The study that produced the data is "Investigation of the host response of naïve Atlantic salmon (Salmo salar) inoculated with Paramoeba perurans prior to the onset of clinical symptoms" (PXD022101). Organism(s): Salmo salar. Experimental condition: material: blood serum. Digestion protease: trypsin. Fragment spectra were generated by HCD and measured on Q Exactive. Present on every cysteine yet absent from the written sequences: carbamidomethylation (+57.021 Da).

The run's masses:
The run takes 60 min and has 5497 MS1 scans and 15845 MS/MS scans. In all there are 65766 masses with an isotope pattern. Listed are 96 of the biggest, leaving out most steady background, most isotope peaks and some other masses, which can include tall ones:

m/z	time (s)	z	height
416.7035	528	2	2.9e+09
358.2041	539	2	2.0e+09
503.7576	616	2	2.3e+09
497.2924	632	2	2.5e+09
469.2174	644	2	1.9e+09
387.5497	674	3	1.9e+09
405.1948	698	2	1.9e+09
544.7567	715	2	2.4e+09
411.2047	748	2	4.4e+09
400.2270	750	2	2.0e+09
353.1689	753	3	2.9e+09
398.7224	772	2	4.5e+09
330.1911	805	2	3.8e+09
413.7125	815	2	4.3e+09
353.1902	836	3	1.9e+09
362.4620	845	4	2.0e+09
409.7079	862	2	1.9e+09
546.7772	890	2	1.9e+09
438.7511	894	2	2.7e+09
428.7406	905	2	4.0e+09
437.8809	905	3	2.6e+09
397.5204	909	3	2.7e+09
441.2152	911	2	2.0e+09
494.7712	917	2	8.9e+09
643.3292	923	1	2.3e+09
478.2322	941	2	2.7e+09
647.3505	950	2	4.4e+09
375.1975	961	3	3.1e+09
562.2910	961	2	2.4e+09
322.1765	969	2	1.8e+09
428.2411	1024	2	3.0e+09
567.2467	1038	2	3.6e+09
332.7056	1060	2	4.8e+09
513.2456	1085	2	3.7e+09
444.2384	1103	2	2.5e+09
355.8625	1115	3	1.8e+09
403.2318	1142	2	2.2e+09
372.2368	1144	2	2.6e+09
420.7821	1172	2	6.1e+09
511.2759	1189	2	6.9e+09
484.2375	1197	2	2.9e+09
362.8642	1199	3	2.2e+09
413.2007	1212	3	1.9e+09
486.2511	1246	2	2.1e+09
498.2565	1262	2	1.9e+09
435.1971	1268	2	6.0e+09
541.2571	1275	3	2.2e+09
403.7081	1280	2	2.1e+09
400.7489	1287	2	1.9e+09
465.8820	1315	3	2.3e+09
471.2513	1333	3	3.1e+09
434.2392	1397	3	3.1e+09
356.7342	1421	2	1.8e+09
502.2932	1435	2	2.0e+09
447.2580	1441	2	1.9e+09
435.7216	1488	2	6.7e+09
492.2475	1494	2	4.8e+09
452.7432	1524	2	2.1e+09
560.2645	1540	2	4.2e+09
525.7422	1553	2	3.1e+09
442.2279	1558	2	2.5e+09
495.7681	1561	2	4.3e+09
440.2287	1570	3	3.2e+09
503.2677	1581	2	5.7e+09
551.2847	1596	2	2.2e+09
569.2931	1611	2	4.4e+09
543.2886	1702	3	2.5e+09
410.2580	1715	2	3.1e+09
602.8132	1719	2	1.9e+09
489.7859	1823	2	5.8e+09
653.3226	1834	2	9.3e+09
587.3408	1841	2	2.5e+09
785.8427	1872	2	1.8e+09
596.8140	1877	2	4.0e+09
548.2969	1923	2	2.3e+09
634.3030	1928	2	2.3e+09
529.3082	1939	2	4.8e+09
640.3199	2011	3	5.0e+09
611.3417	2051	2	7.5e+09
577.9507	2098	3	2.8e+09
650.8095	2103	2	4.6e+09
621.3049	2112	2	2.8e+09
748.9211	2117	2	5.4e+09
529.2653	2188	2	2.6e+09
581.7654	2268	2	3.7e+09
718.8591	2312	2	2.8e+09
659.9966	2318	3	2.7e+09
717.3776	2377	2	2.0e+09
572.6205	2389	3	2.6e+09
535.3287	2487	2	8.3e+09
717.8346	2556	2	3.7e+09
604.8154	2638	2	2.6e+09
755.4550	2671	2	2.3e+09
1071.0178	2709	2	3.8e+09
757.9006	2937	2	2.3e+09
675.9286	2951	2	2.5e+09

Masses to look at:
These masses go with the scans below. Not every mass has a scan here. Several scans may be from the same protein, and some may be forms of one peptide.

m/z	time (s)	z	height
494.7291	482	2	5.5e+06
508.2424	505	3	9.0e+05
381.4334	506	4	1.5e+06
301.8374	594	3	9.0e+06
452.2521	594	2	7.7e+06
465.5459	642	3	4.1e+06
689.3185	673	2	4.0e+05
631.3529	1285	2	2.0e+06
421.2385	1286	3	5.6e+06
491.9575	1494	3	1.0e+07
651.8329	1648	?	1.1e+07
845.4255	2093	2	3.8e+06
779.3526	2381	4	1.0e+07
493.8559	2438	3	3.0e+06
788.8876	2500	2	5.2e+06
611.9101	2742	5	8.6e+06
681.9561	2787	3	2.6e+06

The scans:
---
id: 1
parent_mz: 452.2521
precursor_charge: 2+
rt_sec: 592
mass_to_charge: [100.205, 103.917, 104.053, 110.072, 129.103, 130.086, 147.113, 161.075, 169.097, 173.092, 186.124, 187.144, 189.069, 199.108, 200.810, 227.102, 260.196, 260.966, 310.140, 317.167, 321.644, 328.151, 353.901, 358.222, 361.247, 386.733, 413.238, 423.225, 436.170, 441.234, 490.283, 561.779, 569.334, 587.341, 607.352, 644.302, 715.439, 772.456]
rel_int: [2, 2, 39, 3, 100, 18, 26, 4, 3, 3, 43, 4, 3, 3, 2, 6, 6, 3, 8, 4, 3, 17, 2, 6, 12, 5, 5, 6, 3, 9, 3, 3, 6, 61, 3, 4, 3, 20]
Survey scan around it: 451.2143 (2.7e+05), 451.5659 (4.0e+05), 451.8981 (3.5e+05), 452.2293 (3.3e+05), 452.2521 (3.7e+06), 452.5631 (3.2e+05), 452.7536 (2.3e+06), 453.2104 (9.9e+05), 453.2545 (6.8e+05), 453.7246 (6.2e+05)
Best hit: MGKPETIK
Assignment confidence: 99%
Not ruled out: nothing close
From: Integrin beta (ITB1, C0HBK5)
Fragment annotation: immonium M 104.05, y1-H2O 129.10, y1-NH3 130.09, y1 147.11, a2 161.08, GK internal 186.12, b2 189.07, PE-CO internal 199.11, PE internal 227.10, y2 260.20, PET-H2O internal 310.14, b3 317.17, PET internal 328.15, y6 2+ 358.22, y3 361.25, y7 2+ 386.73, PETI internal 441.23, y4 490.28, y5-H2O 569.33, y5 587.34, b6 644.30, y6 715.44, y7 772.46

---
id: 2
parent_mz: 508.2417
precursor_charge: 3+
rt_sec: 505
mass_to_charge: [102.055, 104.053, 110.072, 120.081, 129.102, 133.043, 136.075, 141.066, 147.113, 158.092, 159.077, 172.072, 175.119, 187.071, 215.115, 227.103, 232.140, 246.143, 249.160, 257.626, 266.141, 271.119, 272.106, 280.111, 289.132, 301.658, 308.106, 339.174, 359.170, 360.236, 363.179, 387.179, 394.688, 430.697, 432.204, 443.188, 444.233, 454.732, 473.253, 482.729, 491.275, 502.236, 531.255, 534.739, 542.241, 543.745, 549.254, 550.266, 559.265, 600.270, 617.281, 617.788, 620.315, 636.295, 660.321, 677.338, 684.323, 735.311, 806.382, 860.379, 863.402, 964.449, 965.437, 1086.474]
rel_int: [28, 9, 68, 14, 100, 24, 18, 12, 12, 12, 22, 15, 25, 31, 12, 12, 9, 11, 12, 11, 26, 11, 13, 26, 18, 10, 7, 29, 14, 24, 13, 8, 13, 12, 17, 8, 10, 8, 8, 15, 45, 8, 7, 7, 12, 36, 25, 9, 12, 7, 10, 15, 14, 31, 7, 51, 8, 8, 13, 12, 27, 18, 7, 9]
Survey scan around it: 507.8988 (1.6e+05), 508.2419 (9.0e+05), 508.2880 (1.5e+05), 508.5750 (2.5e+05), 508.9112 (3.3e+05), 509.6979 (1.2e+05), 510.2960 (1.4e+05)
Best hit: CKNGVTGEGEMGRK
Assignment confidence: 99%
Not ruled out: nothing close
From: Integrin beta (ITB1, C0HBK5)
Fragment annotation: immonium E 102.06, immonium M 104.05, y1-H2O 129.10, a1 133.04, y1 147.11, y4 2+ 246.14, b2-H2O 271.12, b2-NH3 272.11, b2 289.13, y5-H2O 2+ 301.66, y6 2+ 339.17, b7 2+ 359.17, y3 360.24, y7-H2O 2+ 394.69, y8 2+ 432.20, y9 2+ 482.73, y4 491.28, precursor-H2O 3+ 502.24, b5-NH3 542.24, b5 559.27, y12 2+ 617.79, y5 620.32, b6 660.32, y6 677.34, y7 806.38, y8 863.40, y9 964.45

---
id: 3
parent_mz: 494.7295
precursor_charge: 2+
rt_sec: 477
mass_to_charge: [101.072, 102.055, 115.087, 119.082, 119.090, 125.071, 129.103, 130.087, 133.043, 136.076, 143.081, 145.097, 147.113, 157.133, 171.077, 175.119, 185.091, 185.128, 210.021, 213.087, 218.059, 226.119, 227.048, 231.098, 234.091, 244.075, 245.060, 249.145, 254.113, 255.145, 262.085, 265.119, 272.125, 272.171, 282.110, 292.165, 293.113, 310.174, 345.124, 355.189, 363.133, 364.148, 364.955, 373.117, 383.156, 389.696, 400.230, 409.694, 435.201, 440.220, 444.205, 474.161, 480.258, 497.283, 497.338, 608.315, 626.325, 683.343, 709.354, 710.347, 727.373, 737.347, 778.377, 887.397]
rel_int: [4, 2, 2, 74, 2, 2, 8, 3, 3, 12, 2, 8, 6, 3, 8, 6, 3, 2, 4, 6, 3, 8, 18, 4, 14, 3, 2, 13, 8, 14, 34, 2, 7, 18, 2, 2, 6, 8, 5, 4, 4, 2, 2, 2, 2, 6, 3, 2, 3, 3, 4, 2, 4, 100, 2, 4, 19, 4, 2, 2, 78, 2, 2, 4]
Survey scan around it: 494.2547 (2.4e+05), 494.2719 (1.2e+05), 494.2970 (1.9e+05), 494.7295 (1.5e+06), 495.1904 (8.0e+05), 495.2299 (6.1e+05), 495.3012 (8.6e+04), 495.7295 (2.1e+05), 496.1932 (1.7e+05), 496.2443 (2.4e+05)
Best hit: TCTEPQPR
Assignment confidence: 99%
Not ruled out: nothing close
From: Properdin-like (LOC106572045, A0A1S3MDI6)
Fragment annotation: immonium Q 101.07, immonium E 102.06, immonium C(cam) 133.04, y1 175.12, TE-H2O internal 213.09, PQ internal 226.12, TE internal 231.10, a2 234.09, b2-H2O 244.08, y4 2+ 249.15, y2-NH3 255.15, b2 262.09, y2 272.17, b3-H2O 345.12, b3 363.13, y3 400.23, y7-H2O 2+ 435.20, y7 2+ 444.21, b4-H2O 474.16, y4-NH3 480.26, y4 497.28, y5-H2O 608.32, y5 626.33, y6-NH3 710.35, y6 727.37, y7 887.40

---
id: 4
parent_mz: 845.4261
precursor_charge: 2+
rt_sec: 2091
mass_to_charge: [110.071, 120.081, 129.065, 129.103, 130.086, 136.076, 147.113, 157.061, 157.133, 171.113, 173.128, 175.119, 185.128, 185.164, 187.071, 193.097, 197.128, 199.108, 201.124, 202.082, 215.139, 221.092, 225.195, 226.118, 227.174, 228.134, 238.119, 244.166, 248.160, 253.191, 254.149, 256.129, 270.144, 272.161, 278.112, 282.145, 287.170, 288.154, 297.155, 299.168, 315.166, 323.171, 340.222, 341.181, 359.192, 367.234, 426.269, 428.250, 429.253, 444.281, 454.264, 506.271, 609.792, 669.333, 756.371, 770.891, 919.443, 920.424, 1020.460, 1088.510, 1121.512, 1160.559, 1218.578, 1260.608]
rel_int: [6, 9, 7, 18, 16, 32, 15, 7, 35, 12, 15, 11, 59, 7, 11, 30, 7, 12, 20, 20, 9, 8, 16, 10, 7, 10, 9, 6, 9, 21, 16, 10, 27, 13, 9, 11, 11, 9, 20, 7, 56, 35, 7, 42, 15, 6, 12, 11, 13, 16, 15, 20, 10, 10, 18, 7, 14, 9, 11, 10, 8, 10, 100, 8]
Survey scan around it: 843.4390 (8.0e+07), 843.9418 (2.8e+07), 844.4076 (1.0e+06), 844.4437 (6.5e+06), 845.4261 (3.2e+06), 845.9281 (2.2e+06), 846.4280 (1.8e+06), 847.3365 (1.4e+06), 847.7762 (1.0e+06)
Best hit: ALSSLPTTYSYPAYR
Assignment confidence: 99%
Not ruled out: nothing close
From: Complement component C7 (c7b, A0A1S3LH18)
Fragment annotation: immonium Y 136.08, a2 157.13, PT-CO internal 171.11, LS-CO internal 173.13, y1 175.12, b2 185.13, PT internal 199.11, LS internal 201.12, a3 244.17, b3-H2O 254.15, LSS-H2O internal 270.14, b3 272.16, LSS internal 288.15, b4-H2O 341.18, b4 359.19, b5-H2O 454.26, y4 506.27, y10 2+ 609.79, y5 669.33, y6 756.37, y10 1218.58

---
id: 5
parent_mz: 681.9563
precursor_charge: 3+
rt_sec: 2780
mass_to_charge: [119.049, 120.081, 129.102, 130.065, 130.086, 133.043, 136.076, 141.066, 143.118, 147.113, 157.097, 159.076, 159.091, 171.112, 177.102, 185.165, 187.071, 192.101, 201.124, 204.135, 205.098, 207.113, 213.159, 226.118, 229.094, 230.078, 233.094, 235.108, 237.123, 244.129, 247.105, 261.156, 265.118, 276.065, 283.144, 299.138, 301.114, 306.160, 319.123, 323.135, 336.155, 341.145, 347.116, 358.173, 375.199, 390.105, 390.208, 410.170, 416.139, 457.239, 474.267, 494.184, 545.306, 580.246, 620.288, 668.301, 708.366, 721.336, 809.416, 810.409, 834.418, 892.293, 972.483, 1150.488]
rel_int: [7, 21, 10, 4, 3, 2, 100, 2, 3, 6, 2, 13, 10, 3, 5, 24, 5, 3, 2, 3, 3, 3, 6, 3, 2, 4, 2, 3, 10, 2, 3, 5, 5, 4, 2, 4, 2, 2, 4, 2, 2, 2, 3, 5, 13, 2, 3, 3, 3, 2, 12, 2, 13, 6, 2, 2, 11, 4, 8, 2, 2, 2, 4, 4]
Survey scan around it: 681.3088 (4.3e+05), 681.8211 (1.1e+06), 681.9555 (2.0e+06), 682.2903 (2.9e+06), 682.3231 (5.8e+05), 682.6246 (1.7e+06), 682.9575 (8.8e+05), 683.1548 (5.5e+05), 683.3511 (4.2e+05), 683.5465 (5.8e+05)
Best hit: DANDCWFYYTYAVNNK
Assignment confidence: 99%
Not ruled out: nothing close
From: Integrin beta (ITB1, C0HBK5)
Fragment annotation: immonium F 120.08, y1-H2O 129.10, y1-NH3 130.09, immonium C(cam) 133.04, immonium Y 136.08, AV-CO internal 143.12, y1 147.11, a2 159.08, immonium W 159.09, AV internal 171.11, b2 187.07, YA-CO internal 207.11, NN internal 229.09, ND internal 230.08, YA internal 235.11, YT-CO internal 237.12, y2-NH3 244.13, YT-H2O internal 247.11, y2 261.16, YT internal 265.12, DC internal 276.07, b3 301.11, CW-CO internal 319.12, TYA internal 336.16, CW internal 347.12, y3-NH3 358.17, y3 375.20, NDC internal 390.11, b4 416.14, y4-NH3 457.24, y4 474.27, CWF internal 494.18, y5 545.31, y6 708.37, y7 809.42, b7-NH3 892.29, y8 972.48

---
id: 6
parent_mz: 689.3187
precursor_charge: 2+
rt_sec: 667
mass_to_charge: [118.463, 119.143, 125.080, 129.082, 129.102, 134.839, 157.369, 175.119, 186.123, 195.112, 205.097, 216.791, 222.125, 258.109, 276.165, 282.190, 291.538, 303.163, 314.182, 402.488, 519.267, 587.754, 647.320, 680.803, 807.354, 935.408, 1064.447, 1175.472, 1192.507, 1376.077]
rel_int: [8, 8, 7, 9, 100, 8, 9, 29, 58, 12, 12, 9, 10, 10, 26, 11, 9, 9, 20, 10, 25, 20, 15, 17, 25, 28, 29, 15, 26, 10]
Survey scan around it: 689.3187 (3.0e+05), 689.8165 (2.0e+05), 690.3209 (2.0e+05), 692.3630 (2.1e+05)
Best hit: GKQEQCQGWTR
Assignment confidence: 99%
Not ruled out: nothing close
From: Apolipoprotein F (APOF, B5X1J5)
Fragment annotation: y1 175.12, b2 186.12, QE internal 258.11, y2 276.17, b3 314.18, y4 519.27, y9-H2O 2+ 587.75, y5 647.32, precursor-NH3 2+ 680.80, y6 807.35, y7 935.41, y8 1064.45, y9-NH3 1175.47, y9 1192.51

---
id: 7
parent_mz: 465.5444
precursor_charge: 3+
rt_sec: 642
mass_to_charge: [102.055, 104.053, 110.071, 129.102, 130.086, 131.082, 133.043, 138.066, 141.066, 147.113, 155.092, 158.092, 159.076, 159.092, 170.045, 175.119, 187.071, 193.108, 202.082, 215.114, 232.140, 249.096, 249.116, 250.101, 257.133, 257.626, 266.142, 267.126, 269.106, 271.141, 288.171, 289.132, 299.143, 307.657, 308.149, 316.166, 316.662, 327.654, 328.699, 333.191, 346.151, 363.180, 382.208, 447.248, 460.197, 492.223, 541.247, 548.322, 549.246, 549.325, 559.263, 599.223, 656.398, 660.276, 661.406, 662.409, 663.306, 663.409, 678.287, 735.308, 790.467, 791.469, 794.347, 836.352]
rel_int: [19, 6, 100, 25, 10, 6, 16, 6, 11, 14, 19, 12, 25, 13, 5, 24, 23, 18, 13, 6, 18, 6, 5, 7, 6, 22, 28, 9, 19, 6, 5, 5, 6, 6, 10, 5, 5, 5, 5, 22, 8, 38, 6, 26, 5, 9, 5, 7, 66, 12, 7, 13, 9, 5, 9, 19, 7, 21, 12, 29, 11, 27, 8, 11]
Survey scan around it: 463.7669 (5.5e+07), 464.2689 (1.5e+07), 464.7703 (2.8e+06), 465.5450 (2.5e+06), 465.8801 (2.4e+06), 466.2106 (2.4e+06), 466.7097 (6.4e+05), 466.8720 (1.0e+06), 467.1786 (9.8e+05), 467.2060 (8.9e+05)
Relative to scan 2, this peptide measures about 128.09 Da lighter. Recurring here: that scan's b2 and b5. Shifted by that mass: scan 2's y3 to 232.14 (y2 here), y4 to 363.18 (y3 here), y5 to 492.22 (y4 here), y6 to 549.25 (y5 here), y7 to 678.29 (y6 here).
Best hit: CKNGVTGEGEMGR
Assignment confidence: 99%
Not ruled out: nothing close
From: Integrin beta (ITB1, C0HBK5)
Fragment annotation: immonium E 102.06, immonium M 104.05, a1 133.04, y1-NH3 158.09, y1 175.12, y2-NH3 215.11, y2 232.14, NGV internal 271.14, b2 289.13, y3-NH3 346.15, y3 363.18, b4 460.20, y4 492.22, y5 549.25, b5 559.26, y6-H2O 660.28, y6 678.29, y7 735.31, y8 836.35

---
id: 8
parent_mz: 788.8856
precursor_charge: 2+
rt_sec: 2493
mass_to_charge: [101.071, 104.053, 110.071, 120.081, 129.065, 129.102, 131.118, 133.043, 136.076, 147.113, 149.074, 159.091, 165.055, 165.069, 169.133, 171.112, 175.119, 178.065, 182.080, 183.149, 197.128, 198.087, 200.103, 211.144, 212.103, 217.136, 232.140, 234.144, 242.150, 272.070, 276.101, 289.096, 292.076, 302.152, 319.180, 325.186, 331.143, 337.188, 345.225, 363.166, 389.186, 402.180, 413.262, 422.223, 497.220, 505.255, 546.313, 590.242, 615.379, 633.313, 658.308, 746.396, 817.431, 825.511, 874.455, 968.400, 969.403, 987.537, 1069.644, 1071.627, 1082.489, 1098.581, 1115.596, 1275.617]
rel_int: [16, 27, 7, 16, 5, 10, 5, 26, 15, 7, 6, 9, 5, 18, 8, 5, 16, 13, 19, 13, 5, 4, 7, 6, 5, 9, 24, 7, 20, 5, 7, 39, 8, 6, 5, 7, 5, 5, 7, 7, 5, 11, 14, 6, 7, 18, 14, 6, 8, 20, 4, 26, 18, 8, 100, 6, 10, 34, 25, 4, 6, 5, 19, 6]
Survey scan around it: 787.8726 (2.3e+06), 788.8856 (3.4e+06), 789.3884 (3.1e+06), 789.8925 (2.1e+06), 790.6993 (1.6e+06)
Best hit: LGMCQLGALQCLGR
Assignment confidence: 90%
Not ruled out: nothing close
From: Complement component C7 (c7b, A0A1S3LH18)
Fragment annotation: immonium Q 101.07, immonium M 104.05, GA internal 129.07, immonium C(cam) 133.04, b2 171.11, y1 175.12, y2 232.14, QL internal 242.15, CQ internal 289.10, MC internal 292.08, b3 302.15, CLG internal 331.14, y3 345.23, CQL internal 402.18, y4 505.26, b5 590.24, y5 633.31, y6 746.40, y7 817.43, y8 874.46, y9 987.54, y10-NH3 1098.58, y10 1115.60, y11 1275.62

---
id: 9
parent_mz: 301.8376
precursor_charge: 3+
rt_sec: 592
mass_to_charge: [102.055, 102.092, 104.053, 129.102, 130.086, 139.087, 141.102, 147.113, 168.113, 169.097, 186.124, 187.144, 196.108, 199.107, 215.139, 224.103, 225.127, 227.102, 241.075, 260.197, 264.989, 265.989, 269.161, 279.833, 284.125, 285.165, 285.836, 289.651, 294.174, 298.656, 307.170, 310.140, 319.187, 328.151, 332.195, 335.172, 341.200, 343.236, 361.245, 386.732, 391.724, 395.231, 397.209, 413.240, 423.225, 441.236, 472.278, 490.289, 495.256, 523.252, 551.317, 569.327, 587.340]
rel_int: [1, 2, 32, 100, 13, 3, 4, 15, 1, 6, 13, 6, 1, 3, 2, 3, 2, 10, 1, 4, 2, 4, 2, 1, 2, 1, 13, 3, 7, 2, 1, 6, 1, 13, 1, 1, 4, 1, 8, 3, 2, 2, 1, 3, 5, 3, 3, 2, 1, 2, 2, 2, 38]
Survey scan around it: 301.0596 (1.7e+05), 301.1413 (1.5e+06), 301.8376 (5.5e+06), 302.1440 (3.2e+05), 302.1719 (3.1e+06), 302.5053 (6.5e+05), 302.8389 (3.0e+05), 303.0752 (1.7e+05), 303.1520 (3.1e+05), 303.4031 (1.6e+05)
The same neutral mass as scan 1, in a different charge state and at about the same time. Recurring here: scan 1's y1, y2, y3, y4, y5 and y7 2+.
Best hit: MGKPETIK
Assignment confidence: 99%
Not ruled out: nothing close
From: Integrin beta (ITB1, C0HBK5)
Fragment annotation: immonium E 102.06, immonium M 104.05, y1-H2O 129.10, y1-NH3 130.09, y1 147.11, y2 260.20, y5-H2O 2+ 285.17, y5 2+ 294.17, PET-H2O internal 310.14, PET internal 328.15, y3-H2O 343.24, y3 361.25, y7 2+ 386.73, PETI internal 441.24, y4-H2O 472.28, y4 490.29, y5-H2O 569.33, y5 587.34

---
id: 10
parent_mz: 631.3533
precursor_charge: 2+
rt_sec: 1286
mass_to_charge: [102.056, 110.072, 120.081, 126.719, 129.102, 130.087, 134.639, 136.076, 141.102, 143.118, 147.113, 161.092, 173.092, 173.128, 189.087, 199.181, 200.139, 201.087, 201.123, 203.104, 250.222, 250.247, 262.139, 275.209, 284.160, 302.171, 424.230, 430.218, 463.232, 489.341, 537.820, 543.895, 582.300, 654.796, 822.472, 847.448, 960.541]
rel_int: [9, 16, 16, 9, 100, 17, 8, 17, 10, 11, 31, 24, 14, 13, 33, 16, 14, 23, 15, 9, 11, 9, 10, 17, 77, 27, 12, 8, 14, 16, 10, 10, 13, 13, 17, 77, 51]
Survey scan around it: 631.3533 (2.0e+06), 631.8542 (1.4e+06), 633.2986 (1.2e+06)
Best hit: TSILGEGDTIKK
Assignment confidence: 99%
Not ruled out: nothing close
From: Apolipoprotein F (APOF, B5X1J5)
Fragment annotation: immonium E 102.06, y1-H2O 129.10, y1-NH3 130.09, y1 147.11, a2 161.09, SI-CO internal 173.13, b2 189.09, SI internal 201.12, y2 275.21, b3-H2O 284.16, b3 302.17, y8 2+ 424.23, y4 489.34, y8 847.45, y9 960.54

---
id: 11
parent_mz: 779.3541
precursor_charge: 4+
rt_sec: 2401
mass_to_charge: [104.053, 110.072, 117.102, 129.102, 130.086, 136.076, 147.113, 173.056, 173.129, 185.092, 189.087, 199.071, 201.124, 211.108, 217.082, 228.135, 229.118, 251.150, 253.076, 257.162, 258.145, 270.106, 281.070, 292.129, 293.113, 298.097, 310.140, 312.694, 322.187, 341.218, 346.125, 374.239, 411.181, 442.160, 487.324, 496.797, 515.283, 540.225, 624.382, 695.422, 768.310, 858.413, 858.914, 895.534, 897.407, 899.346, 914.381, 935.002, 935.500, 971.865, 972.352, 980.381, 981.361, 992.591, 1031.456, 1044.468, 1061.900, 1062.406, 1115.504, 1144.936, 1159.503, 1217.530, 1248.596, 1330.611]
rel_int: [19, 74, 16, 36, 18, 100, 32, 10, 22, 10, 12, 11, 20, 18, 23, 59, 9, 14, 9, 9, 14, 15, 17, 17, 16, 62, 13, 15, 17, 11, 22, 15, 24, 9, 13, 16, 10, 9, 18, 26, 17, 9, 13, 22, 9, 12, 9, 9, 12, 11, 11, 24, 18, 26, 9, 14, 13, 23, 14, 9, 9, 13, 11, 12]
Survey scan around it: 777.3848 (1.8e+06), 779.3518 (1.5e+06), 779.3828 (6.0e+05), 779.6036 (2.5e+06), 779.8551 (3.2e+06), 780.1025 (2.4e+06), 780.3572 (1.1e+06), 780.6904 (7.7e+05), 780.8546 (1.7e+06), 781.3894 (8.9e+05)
Best hit: CHLENNMYTMSHYYDYPSIAHLVQK
Assignment confidence: 99%
Not ruled out: nothing close
From: Integrin beta (ITB1, C0HBK5)
Fragment annotation: immonium M 104.05, immonium H 110.07, y1-H2O 129.10, y1-NH3 130.09, immonium Y 136.08, y1 147.11, SI-CO internal 173.13, PS internal 185.09, SI internal 201.12, VQ internal 228.14, HL internal 251.15, y2-H2O 257.16, y2-NH3 258.15, b2 298.10, y5 2+ 312.69, IAH internal 322.19, LVQ internal 341.22, y3 374.24, b3 411.18, YYD internal 442.16, y4 487.32, y9 2+ 496.80, b4 540.23, y5 624.38, y6 695.42, b6 768.31, y14-NH3 2+ 858.91, y8 895.53, b7 899.35, b22 3+ 914.38, b15-NH3 2+ 971.87, b15 2+ 980.38, y9 992.59, b16 2+ 1061.90, b8 1062.41, b18-H2O 2+ 1144.94

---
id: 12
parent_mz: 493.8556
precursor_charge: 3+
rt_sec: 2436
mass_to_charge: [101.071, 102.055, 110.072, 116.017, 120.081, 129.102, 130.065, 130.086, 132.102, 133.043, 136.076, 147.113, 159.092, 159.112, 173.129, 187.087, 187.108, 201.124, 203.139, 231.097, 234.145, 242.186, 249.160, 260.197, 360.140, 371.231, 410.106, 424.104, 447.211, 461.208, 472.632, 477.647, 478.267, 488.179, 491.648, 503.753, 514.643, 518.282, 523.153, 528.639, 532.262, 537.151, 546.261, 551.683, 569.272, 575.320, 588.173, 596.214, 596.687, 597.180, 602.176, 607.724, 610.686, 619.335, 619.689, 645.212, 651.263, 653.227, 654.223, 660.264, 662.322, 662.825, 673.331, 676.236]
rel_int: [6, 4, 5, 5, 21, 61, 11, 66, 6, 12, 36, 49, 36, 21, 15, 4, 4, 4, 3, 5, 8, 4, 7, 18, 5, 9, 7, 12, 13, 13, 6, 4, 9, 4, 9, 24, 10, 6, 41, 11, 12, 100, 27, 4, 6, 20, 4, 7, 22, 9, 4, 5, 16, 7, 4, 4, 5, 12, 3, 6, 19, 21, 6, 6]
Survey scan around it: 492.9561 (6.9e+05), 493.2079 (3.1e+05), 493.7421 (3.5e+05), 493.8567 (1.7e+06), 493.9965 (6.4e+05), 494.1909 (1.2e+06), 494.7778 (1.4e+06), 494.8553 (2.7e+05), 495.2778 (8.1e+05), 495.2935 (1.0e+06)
Best hit: CGWCMNPEFLK with a calcium ion in place of two protons (+37.947 Da) (unlocalised)
Assignment confidence: 35%
Not ruled out: nothing close
From: Integrin beta (ITB1, C0HBK5), if the peptide is right
Fragment annotation: immonium F 120.08, y1-H2O 129.10, y1-NH3 130.09, a1 133.04, y1 147.11, immonium W 159.09, y2-H2O 242.19, y2 260.20, precursor-NH3 3+ 488.18, y10-H2O 2+ 651.26, y10 2+ 660.26

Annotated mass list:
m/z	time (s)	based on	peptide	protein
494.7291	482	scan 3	TCTEPQPR	Properdin-like (A0A1S3MDI6)
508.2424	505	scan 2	CKNGVTGEGEMGRK	ITB1
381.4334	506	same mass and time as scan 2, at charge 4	CKNGVTGEGEMGRK	ITB1
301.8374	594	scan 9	MGKPETIK	ITB1
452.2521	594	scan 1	MGKPETIK	ITB1
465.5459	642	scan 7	CKNGVTGEGEMGR	ITB1
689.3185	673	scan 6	GKQEQCQGWTR	APOF
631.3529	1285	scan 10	TSILGEGDTIKK	APOF
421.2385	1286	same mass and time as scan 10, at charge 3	TSILGEGDTIKK	APOF
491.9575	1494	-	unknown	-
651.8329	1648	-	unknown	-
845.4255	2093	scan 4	ALSSLPTTYSYPAYR	c7b
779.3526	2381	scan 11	CHLENNMYTMSHYYDYPSIAHLVQK	ITB1
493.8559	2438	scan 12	CGWCMNPEFLK, carrying a calcium ion in place of two protons (+37.947 Da) at an undetermined site (only a guess)	ITB1, if the peptide is right
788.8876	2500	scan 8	LGMCQLGALQCLGR	c7b
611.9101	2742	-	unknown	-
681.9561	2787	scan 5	DANDCWFYYTYAVNNK	ITB1

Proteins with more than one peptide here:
- Scans 1, 2, 5, 7, 9 and 11: 5 peptides of Integrin beta (ITB1, C0HBK5). These scans cover residues 301-325, 401-414, 438-445 and 696-711 of its 767 residues. Scan 12 may belong here too.
- Scans 4 and 8: 2 peptides of Complement component C7 (c7b, A0A1S3LH18). These scans cover residues 267-281 and 729-742 of its 812 residues.
- Scans 6 and 10: 2 peptides of Apolipoprotein F (APOF, B5X1J5). These scans cover residues 38-49 and 228-238 of its 438 residues.